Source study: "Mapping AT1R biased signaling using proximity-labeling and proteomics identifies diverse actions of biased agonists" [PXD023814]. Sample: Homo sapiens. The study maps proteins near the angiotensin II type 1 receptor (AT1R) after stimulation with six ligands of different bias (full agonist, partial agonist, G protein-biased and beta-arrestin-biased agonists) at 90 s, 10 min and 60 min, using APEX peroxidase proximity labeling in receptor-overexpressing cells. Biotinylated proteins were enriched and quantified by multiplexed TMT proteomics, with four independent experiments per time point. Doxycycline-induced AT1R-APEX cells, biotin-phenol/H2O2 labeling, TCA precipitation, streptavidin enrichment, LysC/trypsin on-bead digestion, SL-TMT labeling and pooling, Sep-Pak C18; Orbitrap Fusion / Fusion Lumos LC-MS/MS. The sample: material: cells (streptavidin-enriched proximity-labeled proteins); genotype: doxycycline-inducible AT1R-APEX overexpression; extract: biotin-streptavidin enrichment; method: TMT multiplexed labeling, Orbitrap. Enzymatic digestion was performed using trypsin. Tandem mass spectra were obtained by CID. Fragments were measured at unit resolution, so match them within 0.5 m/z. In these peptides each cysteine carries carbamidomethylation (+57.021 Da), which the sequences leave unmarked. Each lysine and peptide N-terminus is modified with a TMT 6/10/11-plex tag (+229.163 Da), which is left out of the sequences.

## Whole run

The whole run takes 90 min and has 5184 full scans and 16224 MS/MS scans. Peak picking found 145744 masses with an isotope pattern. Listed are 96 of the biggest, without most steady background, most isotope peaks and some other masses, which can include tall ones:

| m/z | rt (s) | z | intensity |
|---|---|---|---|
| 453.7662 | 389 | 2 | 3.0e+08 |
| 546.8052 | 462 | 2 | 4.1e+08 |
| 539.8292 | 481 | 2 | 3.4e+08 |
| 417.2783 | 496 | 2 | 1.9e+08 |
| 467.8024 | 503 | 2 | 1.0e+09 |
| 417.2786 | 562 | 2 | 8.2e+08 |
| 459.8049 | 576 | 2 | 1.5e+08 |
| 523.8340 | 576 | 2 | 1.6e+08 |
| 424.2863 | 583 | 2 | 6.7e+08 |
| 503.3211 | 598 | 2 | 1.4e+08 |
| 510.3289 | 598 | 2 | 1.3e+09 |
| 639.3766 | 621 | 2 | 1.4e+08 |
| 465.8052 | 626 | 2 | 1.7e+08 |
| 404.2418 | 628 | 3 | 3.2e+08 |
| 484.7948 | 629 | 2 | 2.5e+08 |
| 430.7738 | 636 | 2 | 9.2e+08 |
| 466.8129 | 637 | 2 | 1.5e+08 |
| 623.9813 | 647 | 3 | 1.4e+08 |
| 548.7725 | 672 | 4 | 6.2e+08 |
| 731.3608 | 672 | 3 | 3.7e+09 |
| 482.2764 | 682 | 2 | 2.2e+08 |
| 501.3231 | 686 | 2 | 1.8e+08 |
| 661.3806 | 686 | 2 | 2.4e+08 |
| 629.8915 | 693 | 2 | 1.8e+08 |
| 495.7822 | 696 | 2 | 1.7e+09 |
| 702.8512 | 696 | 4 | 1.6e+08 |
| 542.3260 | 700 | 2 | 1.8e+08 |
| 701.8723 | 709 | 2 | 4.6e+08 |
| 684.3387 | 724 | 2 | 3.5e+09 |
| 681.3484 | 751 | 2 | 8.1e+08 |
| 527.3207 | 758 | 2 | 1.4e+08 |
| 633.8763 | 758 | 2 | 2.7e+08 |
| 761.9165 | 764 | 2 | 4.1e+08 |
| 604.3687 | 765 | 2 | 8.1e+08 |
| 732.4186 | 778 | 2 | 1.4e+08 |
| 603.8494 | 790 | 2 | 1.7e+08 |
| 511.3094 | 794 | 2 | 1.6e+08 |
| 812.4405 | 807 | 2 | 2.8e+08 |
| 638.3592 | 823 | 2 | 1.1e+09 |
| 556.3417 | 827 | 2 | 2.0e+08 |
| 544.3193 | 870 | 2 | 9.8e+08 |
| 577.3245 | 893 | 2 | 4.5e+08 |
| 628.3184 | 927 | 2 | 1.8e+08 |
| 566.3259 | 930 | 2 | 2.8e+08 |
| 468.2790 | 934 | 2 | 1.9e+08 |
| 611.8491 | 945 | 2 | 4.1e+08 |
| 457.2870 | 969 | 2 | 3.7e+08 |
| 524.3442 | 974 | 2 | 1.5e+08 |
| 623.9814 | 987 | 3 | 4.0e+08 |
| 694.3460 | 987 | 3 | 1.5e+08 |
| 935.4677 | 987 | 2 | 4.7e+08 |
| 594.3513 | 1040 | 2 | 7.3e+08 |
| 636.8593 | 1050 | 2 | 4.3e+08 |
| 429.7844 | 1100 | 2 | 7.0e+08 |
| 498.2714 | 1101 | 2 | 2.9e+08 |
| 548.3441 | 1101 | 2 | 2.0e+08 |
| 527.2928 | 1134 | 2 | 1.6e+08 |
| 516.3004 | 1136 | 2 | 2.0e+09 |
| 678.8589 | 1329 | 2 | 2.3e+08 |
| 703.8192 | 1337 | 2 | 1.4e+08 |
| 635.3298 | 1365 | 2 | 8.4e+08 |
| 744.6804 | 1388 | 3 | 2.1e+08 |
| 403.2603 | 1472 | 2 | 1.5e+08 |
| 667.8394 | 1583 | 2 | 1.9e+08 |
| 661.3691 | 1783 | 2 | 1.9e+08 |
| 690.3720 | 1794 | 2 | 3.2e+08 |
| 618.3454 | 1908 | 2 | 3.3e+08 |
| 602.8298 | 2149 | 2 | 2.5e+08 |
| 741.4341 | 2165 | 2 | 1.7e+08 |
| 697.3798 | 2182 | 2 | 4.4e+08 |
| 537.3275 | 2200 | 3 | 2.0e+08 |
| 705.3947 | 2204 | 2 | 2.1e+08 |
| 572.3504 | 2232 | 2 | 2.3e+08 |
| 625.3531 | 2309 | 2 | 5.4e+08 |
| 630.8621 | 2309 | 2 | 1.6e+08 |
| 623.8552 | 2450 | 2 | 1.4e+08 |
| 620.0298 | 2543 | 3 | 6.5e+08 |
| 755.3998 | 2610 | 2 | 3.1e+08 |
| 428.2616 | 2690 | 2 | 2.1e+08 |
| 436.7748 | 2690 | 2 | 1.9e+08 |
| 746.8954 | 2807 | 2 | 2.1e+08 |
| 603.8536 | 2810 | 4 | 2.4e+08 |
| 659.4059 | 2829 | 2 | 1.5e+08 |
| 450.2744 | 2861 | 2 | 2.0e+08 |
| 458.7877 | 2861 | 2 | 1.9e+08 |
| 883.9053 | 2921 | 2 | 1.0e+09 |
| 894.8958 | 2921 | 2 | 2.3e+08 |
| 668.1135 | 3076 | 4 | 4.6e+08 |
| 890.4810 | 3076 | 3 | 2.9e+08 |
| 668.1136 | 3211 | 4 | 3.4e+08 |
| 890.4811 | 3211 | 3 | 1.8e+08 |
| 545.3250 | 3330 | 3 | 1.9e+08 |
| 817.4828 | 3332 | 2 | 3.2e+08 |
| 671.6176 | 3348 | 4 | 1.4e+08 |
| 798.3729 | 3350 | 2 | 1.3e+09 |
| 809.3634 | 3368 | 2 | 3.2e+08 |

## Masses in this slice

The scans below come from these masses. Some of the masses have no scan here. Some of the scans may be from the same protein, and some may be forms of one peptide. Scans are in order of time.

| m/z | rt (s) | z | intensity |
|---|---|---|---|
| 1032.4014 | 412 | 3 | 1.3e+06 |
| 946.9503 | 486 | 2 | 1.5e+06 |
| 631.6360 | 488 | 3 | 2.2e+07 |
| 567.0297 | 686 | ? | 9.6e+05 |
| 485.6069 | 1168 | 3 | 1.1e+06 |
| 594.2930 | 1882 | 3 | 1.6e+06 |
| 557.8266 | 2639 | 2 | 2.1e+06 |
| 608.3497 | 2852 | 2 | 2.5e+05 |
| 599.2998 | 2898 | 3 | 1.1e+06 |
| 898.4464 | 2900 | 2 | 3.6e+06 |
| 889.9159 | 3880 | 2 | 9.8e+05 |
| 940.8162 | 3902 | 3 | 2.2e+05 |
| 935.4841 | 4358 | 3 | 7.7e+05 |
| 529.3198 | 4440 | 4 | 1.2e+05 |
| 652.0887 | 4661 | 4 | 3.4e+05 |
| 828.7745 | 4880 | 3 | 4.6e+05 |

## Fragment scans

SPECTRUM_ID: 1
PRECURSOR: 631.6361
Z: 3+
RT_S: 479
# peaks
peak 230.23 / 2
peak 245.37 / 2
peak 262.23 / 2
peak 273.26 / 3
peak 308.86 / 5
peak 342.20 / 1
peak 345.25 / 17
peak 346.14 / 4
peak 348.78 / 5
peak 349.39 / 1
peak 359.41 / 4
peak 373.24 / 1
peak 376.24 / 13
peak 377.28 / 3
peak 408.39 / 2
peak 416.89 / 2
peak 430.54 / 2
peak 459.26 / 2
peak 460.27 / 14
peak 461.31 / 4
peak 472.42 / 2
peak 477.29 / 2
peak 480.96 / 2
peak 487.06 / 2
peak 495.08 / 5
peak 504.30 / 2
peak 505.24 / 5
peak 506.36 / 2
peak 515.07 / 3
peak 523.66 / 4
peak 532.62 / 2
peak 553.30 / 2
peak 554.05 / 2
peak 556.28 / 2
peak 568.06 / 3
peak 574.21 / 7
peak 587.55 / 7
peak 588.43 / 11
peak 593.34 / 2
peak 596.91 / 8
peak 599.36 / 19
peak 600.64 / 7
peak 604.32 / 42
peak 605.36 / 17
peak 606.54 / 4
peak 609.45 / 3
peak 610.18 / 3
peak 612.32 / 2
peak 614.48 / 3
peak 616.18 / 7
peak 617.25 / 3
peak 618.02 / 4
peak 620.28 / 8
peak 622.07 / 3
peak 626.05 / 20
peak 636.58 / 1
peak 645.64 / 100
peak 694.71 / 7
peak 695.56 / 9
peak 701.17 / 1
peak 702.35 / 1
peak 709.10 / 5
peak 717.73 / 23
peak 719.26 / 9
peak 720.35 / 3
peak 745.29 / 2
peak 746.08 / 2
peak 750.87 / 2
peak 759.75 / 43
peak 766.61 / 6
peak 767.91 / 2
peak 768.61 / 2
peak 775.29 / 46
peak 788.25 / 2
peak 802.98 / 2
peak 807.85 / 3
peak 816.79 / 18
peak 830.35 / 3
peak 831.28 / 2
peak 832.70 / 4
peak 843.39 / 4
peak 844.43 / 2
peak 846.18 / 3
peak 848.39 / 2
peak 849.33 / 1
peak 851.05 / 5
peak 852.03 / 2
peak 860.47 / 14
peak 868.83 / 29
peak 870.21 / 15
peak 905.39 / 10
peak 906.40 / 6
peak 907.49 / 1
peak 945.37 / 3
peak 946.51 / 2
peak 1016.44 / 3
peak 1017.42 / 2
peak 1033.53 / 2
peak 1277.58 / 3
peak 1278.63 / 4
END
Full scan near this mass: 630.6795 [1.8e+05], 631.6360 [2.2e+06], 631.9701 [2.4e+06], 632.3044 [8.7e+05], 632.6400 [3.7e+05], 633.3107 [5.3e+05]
Assignments:
y3 +NSR 376.24
y4 +E 505.24
y5 +V 604.32
y6 +D 719.26
y7 +E 848.39
y8 +G 905.39
y11 +PFQ 1277.58
y12 2+ +R 717.73
y13 2+ +D 775.29
b1 +D 345.25
b2 +D 460.27
b5 +RPF 860.47
b9 2+ 645.64
b11 2+ +VE 759.75
b12 2+ +N 816.79
y7-H2O 830.35
y9-NH3 1016.44
b3-NH3 599.36
b5-NH3 843.39
parent-H2O 3+ 626.05
y3 iso1 377.28
b2 iso1 461.31
y4 iso1 506.36
y5 iso1 605.36
y6 iso1 720.35
y7-H2O iso1 831.28
b5-NH3 iso1 844.43
y7 iso1 849.33
y8 iso1 906.40
y9-NH3 iso1 1017.42
Top hit: DDRPFQGEDVENSR, 0.99
Source protein: Afadin (AFDN, P55196)

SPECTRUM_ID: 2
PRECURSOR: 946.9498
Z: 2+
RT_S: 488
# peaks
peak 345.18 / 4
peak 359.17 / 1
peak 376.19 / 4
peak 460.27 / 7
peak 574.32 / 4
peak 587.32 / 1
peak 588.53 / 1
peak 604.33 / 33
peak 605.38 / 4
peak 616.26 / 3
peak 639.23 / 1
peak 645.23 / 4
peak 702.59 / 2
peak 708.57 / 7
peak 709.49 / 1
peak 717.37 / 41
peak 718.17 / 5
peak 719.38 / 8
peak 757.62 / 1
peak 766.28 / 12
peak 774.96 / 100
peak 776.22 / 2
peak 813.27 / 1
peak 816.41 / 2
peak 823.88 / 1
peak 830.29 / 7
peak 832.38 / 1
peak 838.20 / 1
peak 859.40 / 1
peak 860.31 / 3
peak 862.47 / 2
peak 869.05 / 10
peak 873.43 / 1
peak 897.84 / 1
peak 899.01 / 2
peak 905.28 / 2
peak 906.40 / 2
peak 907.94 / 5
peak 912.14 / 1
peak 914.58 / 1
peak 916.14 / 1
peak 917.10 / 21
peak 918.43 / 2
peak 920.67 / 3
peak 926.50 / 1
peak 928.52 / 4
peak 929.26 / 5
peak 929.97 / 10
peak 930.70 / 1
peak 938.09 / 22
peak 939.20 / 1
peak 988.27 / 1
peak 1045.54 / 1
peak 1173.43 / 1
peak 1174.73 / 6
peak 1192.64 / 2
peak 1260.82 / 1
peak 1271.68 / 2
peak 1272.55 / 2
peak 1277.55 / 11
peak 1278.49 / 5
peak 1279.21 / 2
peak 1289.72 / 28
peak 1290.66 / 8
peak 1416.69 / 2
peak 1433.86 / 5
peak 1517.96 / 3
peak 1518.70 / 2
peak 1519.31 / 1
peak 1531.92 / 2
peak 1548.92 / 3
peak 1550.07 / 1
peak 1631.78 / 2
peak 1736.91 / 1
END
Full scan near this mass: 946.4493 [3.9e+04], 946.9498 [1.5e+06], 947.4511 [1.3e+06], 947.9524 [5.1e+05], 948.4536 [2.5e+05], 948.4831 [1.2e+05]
The same neutral mass as scan 1, in a different charge state and at about the same time. Shared peaks include that scan's b2, b12 2+, y3, y5, y6, y11, y12 2+ and y13 2+.
Assignments:
y3 +NSR 376.19
y5 +VE 604.33
y6 +D 719.38
y11 1277.55
y12 +R 1433.86
y12 2+ 717.37
y13 +D 1548.92
y13 2+ 774.96
b1 +D 345.18
b2 +D 460.27
b3 +R 616.26
b8 1174.73
b9 +D 1289.72
b11 +VE 1517.96
b12 2+ +N 816.41
y7-H2O 830.29
y12-H2O 2+ 708.57
y13-H2O 2+ or y13-NH3 2+ 766.28
parent-H2O 2+ 938.09
y5 iso1 605.38
y11 iso1 1278.49
b9 iso1 1290.66
y13 iso1 1550.07
Top hit: DDRPFQGEDVENSR, 0.99
Source protein: Afadin (AFDN, P55196)

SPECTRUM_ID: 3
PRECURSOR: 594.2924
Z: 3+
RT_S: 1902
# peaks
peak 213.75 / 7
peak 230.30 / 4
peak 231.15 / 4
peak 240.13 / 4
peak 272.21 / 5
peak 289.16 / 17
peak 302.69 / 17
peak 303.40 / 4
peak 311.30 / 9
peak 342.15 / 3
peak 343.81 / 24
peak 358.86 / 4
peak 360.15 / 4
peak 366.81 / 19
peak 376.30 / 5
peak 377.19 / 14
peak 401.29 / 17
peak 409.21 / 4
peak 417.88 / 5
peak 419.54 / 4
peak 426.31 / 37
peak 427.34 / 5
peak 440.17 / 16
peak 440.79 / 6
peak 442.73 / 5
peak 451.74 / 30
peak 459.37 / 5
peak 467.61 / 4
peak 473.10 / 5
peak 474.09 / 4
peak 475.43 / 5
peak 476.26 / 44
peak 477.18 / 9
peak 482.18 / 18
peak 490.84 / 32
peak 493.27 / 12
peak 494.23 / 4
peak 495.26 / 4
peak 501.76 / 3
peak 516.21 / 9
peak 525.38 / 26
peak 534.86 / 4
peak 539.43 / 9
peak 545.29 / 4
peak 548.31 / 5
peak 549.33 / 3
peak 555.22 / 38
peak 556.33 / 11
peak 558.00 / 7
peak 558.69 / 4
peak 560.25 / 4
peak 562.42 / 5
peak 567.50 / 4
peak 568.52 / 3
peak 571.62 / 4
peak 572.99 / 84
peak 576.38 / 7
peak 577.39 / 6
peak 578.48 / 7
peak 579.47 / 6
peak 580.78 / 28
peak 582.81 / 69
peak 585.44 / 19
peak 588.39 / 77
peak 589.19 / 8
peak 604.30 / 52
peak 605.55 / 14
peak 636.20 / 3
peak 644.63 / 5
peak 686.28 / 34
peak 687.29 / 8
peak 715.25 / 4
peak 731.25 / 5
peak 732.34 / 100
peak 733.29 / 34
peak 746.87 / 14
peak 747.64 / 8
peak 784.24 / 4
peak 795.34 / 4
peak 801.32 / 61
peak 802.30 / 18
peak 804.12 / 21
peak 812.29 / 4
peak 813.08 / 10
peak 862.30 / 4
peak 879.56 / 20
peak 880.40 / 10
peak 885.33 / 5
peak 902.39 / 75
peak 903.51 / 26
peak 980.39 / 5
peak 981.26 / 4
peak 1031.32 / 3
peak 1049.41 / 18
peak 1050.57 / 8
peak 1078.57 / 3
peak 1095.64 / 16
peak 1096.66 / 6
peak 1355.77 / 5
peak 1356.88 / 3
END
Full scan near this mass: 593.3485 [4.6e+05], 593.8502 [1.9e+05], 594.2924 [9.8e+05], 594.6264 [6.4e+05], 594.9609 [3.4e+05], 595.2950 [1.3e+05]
Assignments:
y2 +NR 289.16
y3 +H 426.31
y4 +E 555.22
y5 +M 686.28
y5 2+ 343.81
y6 +D 801.32
y6 2+ 401.29
y7 +T 902.39
y7 2+ 451.74
y8 +F 1049.41
y8 2+ 525.38
b1 +F 377.19
b2 +V 476.26
b3 +Q 604.30
b3 2+ 302.69
b4 +Q 732.34
b4 2+ 366.81
b5 +F 879.56
b6 2+ +T 490.84
b7 +D 1095.64
b7 2+ 548.31
b9 +ME 1355.77
b10 2+ +H 746.87
b11 2+ +N 804.12
y3-NH3 409.21
y6-NH3 784.24
y7-NH3 885.33
y8-H2O 2+ 516.21
b7-H2O 2+ 539.43
a3 576.38
parent-H2O 3+ 588.39
y3 iso1 427.34
b2 iso1 477.18
y4 iso1 556.33
y5 iso1 687.29
b4 iso1 733.29
y6 iso1 802.30
b5 iso1 880.40
y7 iso1 903.51
y8 iso1 1050.57
b7 iso1 1096.66
b9 iso1 1356.88
Top hit: FVQQFTDMEHNR, 0.99
Source protein: Fatty acid synthase (FASN, P49327)

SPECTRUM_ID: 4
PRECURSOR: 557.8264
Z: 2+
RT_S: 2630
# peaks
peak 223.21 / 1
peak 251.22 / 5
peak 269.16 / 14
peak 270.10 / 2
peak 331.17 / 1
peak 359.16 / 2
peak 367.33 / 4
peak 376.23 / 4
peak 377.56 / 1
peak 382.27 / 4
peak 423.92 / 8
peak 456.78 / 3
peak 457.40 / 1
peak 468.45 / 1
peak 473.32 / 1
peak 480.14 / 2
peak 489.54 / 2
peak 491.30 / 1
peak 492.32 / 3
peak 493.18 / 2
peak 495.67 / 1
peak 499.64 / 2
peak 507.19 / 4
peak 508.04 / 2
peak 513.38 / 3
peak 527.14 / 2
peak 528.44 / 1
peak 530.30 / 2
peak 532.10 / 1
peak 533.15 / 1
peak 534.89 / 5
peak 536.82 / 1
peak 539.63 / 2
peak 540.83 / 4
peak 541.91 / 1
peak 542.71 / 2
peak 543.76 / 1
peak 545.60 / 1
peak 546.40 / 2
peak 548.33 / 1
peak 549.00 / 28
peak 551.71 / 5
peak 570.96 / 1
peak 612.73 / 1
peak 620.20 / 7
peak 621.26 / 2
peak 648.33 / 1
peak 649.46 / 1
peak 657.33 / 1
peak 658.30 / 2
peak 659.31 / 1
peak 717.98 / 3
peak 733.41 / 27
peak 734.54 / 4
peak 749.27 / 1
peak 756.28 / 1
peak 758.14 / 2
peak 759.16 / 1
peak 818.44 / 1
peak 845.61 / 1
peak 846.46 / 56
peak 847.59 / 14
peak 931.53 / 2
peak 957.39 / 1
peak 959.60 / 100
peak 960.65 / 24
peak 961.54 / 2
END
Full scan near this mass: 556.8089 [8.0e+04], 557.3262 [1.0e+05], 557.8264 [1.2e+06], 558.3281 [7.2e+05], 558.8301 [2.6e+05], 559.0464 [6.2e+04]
Assignments:
y2 +LH 269.16
y3 +L 382.27
b4 620.20
b5 +L 733.41
b6 +L 846.46
b7 +L 959.60
y2-H2O 251.22
parent-H2O 2+ 549.00
b4 iso1 621.26
b5 iso1 734.54
b6 iso1 847.59
b7 iso1 960.65
Top hit: EGGFLLLH, 0.99
Source protein: Fatty acid synthase (FASN, P49327)

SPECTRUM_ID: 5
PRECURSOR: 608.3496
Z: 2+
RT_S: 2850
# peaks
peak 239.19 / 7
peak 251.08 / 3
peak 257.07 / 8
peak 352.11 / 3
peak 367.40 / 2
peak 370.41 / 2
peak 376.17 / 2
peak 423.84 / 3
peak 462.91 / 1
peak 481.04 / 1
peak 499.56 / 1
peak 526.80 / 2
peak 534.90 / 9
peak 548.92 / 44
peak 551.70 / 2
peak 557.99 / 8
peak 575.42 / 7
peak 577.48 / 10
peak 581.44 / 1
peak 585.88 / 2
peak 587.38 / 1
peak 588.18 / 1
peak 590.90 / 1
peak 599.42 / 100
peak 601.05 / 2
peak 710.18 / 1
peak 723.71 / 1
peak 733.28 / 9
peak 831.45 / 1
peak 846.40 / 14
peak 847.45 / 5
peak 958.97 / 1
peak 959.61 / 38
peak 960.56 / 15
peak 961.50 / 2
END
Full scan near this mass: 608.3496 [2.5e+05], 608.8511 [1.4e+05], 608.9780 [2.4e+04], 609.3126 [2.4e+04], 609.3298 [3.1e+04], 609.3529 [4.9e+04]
Compared with scan 4, this peptide measures about 101.05 Da heavier. Shared peaks include scan 4's b5, b6 and b7.
Assignments:
y2 +HT 257.07
b5 733.28
b6 +L 846.40
b7 +L 959.61
b8 2+ +H 548.92
y2-H2O 239.19
y3-H2O 352.11
parent-H2O 2+ 599.42
b6 iso1 847.45
b7 iso1 960.56
Top hit: EGGFLLLHT, 0.95
Source protein: Fatty acid synthase (FASN, P49327)

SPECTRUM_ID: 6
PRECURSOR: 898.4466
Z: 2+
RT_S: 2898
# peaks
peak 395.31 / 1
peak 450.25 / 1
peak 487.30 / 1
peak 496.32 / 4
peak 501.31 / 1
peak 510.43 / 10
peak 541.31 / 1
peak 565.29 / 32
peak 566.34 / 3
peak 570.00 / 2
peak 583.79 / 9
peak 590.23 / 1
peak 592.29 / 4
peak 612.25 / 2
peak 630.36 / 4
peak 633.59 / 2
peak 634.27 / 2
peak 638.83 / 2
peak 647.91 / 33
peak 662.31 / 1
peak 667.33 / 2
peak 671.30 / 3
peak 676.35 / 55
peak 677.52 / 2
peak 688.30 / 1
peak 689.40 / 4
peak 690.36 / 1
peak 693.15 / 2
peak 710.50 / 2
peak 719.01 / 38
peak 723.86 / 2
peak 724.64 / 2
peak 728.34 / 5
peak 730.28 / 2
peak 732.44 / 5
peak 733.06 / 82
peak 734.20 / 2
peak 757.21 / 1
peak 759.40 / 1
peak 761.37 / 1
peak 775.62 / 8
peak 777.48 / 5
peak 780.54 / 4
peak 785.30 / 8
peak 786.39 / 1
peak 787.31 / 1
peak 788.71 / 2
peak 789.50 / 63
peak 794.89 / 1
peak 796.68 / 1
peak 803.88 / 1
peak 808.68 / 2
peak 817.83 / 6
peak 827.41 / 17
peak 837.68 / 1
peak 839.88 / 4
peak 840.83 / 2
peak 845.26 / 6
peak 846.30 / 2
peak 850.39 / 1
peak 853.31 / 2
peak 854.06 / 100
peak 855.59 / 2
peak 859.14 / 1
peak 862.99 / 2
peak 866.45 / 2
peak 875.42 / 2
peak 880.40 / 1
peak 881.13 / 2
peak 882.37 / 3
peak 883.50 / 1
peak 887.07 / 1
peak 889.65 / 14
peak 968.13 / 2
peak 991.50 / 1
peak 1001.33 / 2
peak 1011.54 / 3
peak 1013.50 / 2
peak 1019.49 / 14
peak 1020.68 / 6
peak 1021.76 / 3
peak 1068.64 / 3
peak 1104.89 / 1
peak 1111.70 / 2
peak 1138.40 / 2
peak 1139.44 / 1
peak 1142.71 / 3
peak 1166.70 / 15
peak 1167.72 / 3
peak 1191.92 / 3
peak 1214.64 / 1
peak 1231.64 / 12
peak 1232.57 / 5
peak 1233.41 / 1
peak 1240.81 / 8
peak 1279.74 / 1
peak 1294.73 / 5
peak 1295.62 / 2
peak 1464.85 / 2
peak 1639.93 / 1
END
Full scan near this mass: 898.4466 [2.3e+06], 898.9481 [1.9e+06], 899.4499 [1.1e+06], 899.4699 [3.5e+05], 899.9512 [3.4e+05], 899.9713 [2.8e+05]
Assignments:
y6 630.36
y7 +F 777.48
y9 +PH 1011.54
y10 +G 1068.64
y11 +Y 1231.64
b3 +GYD 565.29
b4 +Y 728.34
b5 +G 785.30
b6 +P 882.37
b7 +H 1019.49
b7 2+ 510.43
b8 +F 1166.70
b8 2+ 583.79
b9 +Q 1294.73
b9 2+ 647.91
b10 2+ +G 676.35
b11 2+ +I 733.06
b12 2+ +L 789.50
b13 2+ +E 854.06
parent-H2O 2+ 889.65
b3 iso1 566.34
b5 iso1 786.39
b6 iso1 883.50
b7 iso1 1020.68
b8 iso1 1167.72
y11 iso1 1232.57
b9 iso1 1295.62
Top hit: GYDYGPHFQGILEA, 0.99
Source protein: Fatty acid synthase (FASN, P49327)

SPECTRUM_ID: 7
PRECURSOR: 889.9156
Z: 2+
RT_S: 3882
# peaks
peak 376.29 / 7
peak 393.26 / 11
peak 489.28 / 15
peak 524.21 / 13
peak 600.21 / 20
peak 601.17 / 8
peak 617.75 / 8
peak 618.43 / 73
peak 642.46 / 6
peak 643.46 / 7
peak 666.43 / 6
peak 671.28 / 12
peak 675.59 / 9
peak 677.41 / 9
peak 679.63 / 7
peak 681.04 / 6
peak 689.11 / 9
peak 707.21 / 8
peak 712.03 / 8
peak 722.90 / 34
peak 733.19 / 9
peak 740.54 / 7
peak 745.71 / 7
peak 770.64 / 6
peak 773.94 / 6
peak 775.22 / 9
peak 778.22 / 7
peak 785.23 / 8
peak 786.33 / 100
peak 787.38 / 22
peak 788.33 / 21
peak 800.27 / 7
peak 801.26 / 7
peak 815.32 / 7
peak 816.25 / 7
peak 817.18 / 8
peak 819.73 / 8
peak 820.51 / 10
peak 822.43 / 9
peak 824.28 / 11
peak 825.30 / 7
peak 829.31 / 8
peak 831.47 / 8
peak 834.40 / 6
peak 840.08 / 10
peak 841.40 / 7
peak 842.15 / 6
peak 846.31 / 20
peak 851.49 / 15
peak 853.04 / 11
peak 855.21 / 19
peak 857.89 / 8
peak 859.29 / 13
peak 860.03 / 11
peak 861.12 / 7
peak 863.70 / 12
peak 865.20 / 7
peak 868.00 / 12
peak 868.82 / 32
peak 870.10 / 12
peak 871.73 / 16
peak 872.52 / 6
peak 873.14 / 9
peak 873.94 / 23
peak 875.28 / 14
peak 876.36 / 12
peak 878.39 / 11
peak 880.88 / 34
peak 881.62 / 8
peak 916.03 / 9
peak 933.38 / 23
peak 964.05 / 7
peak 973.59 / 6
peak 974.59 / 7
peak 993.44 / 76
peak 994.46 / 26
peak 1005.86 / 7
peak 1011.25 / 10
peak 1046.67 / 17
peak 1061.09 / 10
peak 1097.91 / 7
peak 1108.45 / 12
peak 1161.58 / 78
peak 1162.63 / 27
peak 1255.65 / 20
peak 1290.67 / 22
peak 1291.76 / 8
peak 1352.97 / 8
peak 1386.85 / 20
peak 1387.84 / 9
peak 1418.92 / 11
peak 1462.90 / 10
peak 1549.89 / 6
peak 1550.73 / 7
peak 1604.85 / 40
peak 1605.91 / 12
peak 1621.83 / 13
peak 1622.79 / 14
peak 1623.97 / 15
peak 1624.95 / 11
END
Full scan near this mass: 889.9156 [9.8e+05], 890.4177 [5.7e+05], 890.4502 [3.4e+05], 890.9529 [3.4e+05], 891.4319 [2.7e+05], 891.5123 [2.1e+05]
Assignments:
y4 489.28
y5 +E 618.43
y6 +D 733.19
y7 +L 846.31
y8 +F 993.44
y9 +D 1108.45
y10 +F 1255.65
y11 +M 1386.85
b1 +Y 393.26
b2 +M 524.21
b3 +F 671.28
b4 +D 786.33
b5 +F 933.38
b6 +L 1046.67
b7 +D 1161.58
b8 +E 1290.67
b11 +QAD 1604.85
y7-NH3 829.31
a3 643.46
parent-H2O 2+ 880.88
b4 iso1 787.38
y8 iso1 994.46
b7 iso1 1162.63
b8 iso1 1291.76
y11 iso1 1387.84
b11 iso1 1605.91
Top hit: YMFDFLDEQADR, 0.99
Source protein: Plexin-A2 (PLXNA2, O75051)

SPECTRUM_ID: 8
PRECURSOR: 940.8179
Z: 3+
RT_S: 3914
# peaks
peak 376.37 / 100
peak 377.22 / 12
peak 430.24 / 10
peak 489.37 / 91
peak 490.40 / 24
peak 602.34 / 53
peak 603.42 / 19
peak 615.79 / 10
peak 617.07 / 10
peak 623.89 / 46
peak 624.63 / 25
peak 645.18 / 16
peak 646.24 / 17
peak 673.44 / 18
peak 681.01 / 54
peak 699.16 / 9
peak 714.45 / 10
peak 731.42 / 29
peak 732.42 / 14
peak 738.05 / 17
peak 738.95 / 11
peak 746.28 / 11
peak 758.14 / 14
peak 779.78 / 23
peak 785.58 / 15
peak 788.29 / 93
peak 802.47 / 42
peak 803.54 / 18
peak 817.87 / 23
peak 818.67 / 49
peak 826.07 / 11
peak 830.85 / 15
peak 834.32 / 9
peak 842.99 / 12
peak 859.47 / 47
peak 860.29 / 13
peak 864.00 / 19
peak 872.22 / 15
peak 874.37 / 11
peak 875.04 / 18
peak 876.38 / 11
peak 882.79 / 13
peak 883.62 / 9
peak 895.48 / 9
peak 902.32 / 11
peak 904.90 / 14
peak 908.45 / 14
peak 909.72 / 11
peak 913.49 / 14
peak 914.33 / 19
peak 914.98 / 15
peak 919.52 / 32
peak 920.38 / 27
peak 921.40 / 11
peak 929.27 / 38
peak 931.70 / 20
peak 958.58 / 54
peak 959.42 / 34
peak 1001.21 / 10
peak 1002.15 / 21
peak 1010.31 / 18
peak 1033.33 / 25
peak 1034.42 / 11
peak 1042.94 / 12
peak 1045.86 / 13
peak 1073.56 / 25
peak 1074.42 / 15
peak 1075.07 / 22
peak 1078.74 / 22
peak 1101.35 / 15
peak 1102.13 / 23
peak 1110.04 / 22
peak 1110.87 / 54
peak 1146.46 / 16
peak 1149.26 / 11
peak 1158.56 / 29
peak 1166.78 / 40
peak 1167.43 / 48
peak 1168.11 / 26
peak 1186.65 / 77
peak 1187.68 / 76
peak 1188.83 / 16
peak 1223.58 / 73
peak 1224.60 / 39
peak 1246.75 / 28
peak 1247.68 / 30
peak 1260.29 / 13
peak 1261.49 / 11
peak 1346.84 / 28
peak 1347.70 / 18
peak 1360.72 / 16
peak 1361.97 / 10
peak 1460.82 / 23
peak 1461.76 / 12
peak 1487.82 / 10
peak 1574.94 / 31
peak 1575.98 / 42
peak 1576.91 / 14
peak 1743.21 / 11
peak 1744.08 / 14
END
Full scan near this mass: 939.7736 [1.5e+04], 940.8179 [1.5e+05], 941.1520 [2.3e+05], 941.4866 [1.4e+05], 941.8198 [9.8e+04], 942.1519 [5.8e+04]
Assignments:
y1 +K 376.37
y2 +L 489.37
y3 +I 602.34
y4 +E 731.42
y5 +A 802.47
y6 +E 931.70
y7 +M(ox) 1078.74
y9 +PA 1246.75
y9 2+ 623.89
y10 +N 1360.72
y10 2+ 681.01
y11 2+ +N 738.05
y12 2+ +C 817.87
y13 2+ +I 874.37
b5 673.44
b6 +W 859.47
b7 +V 958.58
b8 +D 1073.56
b9 +I 1186.65
b10 +C 1346.84
b11 +N 1460.82
b12 +N 1574.94
b12 2+ 788.29
b14 2+ +PA 872.22
b16 2+ +M(ox)E 1010.31
b18 2+ +AE 1110.04
b19 2+ +I 1166.78
b20 2+ +L 1223.58
y4-NH3 714.45
y5-NH3 785.58
y6-H2O 913.49
b16-H2O 2+ 1001.21
y1 iso1 377.22
y2 iso1 490.40
y3 iso1 603.42
y4 iso1 732.42
y5 iso1 803.54
b6 iso1 860.29
b7 iso1 959.42
b8 iso1 1074.42
b10 iso1 1347.70
b11 iso1 1461.76
Top hit: GVEGTWVDICNNPAM(ox)EAEILK, 0.99
Source protein: Long-chain-fatty-acid--CoA ligase 4 (ACSL4, O60488)

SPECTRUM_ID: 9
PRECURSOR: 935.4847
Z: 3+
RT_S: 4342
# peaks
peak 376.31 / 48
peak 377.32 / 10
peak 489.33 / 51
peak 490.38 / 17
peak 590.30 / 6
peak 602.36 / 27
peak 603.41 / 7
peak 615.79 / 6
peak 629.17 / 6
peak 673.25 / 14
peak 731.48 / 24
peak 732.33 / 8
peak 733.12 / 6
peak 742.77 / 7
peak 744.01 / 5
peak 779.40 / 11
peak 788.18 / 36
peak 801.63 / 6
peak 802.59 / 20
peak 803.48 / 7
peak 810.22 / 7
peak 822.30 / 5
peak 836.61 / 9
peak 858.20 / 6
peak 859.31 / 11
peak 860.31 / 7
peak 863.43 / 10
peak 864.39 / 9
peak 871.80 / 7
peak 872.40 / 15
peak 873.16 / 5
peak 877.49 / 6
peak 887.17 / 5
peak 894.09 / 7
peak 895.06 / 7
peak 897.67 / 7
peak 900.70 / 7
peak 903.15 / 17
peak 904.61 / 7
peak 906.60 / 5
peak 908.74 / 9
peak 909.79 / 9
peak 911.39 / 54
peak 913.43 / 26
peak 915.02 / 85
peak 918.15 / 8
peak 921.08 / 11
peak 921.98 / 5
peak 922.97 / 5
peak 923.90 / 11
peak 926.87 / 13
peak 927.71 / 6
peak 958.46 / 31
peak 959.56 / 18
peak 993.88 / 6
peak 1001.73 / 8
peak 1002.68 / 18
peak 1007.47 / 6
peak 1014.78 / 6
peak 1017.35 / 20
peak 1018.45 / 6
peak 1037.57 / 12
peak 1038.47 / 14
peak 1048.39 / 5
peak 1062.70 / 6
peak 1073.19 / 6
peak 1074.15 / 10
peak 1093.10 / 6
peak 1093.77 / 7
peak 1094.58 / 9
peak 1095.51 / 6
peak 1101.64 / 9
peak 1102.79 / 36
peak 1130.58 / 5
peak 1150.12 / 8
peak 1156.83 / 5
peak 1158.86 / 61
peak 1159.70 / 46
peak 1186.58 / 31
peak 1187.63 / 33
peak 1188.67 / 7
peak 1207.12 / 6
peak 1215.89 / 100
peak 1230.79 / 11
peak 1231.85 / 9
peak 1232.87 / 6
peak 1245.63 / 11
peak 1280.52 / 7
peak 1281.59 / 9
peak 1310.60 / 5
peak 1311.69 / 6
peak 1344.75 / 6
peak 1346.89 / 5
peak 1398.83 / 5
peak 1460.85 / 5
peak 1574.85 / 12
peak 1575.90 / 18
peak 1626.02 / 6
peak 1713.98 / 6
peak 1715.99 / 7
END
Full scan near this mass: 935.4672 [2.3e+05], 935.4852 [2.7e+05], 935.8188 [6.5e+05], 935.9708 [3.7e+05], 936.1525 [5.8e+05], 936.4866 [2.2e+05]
Relative to scan 8, this peptide measures about 16.00 Da lighter. The peaks in common include that scan's b12, b12 2+, b14 2+, y1, y2, y3, y4 and y5. Shifted by that mass, divided by the ion's charge: that scan's b19 2+ to 1158.86, y7 to 1062.70, y9 to 1230.79, y9 2+ to 615.79, y10 to 1344.75.
Assignments:
y1 +K 376.31
y2 +L 489.33
y3 +I 602.36
y4 +E 731.48
y5 +A 802.59
y7 +ME 1062.70
y9 +PA 1230.79
y9 2+ 615.79
y10 +N 1344.75
y14 2+ 923.90
b6 859.31
b7 +V 958.46
b9 +DI 1186.58
b12 +CNN 1574.85
b12 2+ 788.18
b13 2+ +P 836.61
b14 2+ +A 872.40
b17 2+ +MEA 1037.57
b19 2+ +EI 1158.86
y6-H2O 913.43
y14-H2O 2+ 915.02
b18-H2O 2+ 1093.10
b5 or y10 2+ 673.25
y1 iso1 377.32
y2 iso1 490.38
y3 iso1 603.41
y4 iso1 732.33
y5 iso1 803.48
b6 iso1 860.31
b7 iso1 959.56
y9 iso1 1231.85
Top hit: GVEGTWVDICNNPAMEAEILK, 0.99
Source protein: Long-chain-fatty-acid--CoA ligase 4 (ACSL4, O60488)

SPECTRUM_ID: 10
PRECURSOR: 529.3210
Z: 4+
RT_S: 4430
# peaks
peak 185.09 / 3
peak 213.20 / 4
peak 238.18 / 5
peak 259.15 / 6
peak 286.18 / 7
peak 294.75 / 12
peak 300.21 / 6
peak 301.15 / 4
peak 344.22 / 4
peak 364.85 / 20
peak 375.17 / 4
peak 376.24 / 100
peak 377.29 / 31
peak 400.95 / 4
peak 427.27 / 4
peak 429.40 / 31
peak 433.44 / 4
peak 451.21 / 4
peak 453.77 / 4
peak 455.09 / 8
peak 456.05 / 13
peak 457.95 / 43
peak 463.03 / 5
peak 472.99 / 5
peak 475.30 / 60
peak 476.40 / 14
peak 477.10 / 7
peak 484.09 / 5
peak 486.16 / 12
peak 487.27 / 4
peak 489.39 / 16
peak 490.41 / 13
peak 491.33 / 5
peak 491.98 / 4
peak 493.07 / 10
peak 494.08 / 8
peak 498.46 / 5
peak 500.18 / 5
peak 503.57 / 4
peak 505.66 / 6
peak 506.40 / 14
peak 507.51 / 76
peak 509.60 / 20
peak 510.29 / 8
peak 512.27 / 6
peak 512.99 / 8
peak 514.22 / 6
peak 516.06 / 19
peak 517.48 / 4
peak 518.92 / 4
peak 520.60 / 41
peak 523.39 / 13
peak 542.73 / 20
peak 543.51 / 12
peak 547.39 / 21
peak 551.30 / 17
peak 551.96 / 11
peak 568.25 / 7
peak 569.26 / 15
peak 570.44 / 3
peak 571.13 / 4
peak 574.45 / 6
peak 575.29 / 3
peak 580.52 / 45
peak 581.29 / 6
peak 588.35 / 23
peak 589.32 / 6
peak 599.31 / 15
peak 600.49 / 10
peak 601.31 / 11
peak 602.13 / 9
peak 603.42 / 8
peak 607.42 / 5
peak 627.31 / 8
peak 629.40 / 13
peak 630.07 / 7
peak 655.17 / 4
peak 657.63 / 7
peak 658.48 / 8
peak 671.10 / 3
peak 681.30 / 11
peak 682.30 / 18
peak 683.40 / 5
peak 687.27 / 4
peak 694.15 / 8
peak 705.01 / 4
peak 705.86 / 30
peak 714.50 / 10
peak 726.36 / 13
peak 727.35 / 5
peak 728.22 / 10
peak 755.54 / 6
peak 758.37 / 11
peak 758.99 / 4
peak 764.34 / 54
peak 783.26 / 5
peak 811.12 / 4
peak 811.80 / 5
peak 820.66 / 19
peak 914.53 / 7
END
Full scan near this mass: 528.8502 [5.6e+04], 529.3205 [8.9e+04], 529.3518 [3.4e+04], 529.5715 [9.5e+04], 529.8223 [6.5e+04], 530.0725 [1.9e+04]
Assignments:
y1 +K 376.24
y2 +V 475.30
y3 +L 588.35
y3 2+ 294.75
y8 2+ 551.30
y9 2+ +V 601.31
y10 2+ +G 629.40
y12 2+ +EE 758.37
b3 +AQG 486.16
b4 +L 599.31
b7 +EEG 914.53
b7 2+ 457.95
b8 2+ +V 507.51
b9 2+ +A 542.73
b12 2+ +ETL 714.50
b13 2+ +V 764.34
b14 2+ +L 820.66
b6 2+ or b2 429.40
y1 iso1 377.29
y2 iso1 476.40
b3 iso1 487.27
y3 iso1 589.32
Top hit: AQGLEEGVAETLVLVK, 0.90
Source protein: Inactive tyrosine-protein kinase 7 (PTK7, Q13308)

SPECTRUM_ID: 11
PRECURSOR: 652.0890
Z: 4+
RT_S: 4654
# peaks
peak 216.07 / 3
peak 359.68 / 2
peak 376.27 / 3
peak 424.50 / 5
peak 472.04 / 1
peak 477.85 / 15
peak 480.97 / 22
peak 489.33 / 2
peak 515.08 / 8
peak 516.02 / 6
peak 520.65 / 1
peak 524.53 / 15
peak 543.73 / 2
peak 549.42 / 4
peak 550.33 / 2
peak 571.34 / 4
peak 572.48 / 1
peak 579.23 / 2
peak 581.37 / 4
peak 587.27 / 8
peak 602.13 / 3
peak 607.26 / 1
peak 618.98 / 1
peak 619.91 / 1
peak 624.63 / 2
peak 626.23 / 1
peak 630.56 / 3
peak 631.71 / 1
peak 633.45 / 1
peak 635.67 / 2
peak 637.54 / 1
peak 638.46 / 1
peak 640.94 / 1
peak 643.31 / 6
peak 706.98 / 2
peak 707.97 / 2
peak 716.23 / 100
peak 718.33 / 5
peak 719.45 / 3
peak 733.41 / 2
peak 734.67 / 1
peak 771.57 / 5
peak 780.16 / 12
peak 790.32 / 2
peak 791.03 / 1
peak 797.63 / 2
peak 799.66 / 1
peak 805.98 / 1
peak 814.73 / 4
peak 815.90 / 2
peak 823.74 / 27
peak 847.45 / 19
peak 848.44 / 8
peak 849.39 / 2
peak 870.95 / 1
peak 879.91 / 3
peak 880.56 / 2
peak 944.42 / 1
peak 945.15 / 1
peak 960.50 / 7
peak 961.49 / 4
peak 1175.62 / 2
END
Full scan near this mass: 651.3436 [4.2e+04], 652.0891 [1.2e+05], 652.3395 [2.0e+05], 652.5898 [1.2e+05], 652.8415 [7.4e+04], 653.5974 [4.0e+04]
Assignments:
y12 2+ 716.23
y12 3+ 477.85
y13 2+ +Q 780.16
y14 2+ +S 823.74
y14 3+ 549.42
y15 2+ +I 879.91
b3 +LDL 571.34
b4 +F 718.33
b5 +E 847.45
b6 +I 960.50
b6 2+ 480.97
b7 2+ +S 524.53
y12-H2O 2+ 706.98
b3 iso1 572.48
b4 iso1 719.45
b5 iso1 848.44
b6 iso1 961.49
Top hit: LDLFEISQPTEDLEFHGVMR, 0.90
Source protein: Afadin (AFDN, P55196)

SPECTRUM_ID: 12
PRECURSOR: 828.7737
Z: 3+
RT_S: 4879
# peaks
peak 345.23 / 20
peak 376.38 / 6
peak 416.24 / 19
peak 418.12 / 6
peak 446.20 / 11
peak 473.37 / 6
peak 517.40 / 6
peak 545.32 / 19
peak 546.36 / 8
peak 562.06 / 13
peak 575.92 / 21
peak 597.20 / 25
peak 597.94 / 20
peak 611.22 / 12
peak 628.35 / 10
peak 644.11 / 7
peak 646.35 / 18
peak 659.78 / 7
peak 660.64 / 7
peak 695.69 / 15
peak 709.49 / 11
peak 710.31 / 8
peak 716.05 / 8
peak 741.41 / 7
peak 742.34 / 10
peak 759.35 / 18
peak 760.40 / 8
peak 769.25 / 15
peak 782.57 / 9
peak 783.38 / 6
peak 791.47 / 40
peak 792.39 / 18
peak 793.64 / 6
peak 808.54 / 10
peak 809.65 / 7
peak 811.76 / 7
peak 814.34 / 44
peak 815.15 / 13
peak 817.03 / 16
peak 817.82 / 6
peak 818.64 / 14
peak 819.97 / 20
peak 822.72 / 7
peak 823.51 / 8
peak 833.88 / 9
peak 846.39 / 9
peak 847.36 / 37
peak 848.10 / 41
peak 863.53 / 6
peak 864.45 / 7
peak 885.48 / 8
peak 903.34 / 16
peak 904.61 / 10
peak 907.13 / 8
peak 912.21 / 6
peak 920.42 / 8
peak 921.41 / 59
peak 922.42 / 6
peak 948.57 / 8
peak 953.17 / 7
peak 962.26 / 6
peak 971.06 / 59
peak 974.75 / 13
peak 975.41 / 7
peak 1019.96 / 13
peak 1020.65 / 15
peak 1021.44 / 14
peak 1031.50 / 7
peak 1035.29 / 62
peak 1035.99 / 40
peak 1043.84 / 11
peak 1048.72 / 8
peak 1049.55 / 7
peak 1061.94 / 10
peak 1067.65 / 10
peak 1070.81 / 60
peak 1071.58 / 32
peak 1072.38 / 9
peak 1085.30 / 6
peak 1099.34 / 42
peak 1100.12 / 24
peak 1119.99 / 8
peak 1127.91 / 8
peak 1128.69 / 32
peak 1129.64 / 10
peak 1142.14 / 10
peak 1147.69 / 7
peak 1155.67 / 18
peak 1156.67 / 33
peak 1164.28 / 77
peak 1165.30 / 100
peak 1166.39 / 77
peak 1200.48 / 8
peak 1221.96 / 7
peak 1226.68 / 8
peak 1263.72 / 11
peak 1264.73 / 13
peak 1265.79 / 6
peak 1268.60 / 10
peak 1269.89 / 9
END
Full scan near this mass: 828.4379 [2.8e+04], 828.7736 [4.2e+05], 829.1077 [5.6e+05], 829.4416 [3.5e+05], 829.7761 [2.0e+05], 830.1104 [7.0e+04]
Assignments: no assignments
Top hit: no peptide assigned

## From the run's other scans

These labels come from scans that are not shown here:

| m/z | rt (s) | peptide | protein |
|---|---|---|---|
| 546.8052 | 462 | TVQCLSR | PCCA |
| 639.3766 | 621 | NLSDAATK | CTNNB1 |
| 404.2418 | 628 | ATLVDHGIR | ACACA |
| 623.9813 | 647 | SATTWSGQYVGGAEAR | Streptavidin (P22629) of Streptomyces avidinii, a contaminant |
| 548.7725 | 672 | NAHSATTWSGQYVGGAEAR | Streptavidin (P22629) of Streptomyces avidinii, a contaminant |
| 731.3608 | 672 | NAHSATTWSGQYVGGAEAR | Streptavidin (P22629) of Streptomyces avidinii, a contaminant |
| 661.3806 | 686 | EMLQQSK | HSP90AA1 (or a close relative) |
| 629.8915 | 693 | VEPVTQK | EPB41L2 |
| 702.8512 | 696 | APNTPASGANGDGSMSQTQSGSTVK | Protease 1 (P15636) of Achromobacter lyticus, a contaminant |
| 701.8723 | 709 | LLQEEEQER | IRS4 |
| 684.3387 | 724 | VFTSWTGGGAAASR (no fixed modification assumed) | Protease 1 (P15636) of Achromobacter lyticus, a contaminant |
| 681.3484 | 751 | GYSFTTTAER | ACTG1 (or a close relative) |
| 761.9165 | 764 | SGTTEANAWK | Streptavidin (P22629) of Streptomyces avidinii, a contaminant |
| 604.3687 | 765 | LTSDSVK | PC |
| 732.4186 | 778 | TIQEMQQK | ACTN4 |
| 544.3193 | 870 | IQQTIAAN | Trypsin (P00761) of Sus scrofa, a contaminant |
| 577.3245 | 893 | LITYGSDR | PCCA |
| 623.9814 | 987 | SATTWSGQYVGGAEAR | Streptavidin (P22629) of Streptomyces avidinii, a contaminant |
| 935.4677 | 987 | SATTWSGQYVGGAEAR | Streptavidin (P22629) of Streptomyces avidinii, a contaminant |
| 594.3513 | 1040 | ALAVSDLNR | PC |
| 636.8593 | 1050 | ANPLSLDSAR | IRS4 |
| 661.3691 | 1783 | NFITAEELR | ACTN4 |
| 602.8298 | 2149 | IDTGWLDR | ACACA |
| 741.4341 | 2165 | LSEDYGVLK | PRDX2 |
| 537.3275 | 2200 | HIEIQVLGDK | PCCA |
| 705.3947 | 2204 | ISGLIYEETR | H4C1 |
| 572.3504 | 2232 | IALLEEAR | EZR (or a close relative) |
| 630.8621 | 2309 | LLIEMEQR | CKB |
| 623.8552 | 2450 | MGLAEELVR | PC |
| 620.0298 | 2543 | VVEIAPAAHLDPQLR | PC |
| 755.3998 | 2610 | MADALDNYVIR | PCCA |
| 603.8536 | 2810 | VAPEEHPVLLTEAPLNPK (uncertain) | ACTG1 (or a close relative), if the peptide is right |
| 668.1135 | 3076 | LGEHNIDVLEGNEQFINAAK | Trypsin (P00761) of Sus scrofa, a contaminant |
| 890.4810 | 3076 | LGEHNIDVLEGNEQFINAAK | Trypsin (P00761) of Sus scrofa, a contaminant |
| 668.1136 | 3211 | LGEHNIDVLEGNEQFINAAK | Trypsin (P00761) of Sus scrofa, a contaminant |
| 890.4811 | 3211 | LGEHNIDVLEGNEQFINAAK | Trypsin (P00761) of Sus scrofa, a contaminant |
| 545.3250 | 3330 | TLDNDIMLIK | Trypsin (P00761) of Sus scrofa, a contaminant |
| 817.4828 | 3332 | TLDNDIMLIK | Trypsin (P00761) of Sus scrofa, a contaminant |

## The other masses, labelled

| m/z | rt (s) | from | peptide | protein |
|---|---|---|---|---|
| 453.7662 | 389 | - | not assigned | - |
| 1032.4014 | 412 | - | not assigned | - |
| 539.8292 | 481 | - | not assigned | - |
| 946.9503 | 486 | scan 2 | DDRPFQGEDVENSR | AFDN |
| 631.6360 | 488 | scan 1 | DDRPFQGEDVENSR | AFDN |
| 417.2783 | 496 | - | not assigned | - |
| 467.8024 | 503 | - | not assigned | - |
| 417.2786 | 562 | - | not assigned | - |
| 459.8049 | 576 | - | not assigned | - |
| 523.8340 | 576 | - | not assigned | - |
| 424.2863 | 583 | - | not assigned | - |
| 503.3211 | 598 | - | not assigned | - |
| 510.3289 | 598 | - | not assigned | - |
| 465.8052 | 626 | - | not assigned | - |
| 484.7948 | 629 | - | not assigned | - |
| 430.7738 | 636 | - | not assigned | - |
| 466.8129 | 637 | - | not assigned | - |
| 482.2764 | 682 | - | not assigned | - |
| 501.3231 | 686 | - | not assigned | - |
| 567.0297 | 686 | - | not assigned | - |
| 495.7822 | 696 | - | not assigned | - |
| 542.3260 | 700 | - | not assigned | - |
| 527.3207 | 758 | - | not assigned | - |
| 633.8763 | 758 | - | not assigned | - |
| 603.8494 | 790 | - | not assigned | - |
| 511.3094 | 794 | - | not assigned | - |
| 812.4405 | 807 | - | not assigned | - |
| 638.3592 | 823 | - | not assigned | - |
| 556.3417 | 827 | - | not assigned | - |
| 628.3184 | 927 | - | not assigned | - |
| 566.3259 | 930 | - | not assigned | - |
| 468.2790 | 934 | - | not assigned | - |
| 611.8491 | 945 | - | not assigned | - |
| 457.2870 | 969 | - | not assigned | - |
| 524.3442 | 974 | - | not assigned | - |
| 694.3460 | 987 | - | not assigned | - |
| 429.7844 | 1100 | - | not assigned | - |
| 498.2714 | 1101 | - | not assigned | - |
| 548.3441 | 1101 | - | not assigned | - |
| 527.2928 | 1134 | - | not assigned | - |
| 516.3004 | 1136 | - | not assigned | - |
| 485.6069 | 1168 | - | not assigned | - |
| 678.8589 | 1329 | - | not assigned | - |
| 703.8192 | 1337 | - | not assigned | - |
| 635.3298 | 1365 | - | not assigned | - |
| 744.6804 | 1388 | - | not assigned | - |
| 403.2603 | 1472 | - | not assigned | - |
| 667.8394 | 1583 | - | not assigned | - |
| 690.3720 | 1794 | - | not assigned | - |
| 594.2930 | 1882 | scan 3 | FVQQFTDMEHNR | FASN |
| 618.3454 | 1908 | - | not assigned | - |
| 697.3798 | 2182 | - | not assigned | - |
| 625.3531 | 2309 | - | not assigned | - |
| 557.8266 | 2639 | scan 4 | EGGFLLLH | FASN |
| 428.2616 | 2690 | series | likely an ethoxylated polymer, one of a series 44.026 Da apart in neutral mass | - |
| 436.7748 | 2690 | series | likely an ethoxylated polymer, one of a series 44.026 Da apart in neutral mass | - |
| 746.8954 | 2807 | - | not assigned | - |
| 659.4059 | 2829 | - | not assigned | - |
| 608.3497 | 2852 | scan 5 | EGGFLLLHT | FASN |
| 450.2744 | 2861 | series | likely an ethoxylated polymer, one of a series 44.026 Da apart in neutral mass | - |
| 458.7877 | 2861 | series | likely an ethoxylated polymer, one of a series 44.026 Da apart in neutral mass | - |
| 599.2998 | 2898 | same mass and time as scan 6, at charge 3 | GYDYGPHFQGILEA | FASN |
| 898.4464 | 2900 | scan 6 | GYDYGPHFQGILEA | FASN |
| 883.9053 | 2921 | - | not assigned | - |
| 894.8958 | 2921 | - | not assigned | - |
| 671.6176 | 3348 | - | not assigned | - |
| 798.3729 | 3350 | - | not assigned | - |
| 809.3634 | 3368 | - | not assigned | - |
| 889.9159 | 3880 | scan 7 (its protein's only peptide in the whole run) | YMFDFLDEQADR | PLXNA2 (rests on one peptide) |
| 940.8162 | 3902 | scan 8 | GVEGTWVDICNNPAM(ox)EAEILK | ACSL4 |
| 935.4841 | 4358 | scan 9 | GVEGTWVDICNNPAMEAEILK | ACSL4 |
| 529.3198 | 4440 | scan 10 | AQGLEEGVAETLVLVK | PTK7 |
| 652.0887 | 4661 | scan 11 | LDLFEISQPTEDLEFHGVMR | AFDN |
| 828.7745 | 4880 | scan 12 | not assigned | - |

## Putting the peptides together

- Scans 1, 2 and 11: 2 peptides of Afadin (AFDN, P55196). These scans cover residues 25-44 and 184-197 of its 1824 residues.
- Scans 3, 4, 5 and 6: 4 peptides of Fatty acid synthase (FASN, P49327). These scans cover residues 998-1011, 1338-1346 and 2371-2382 of its 2511 residues.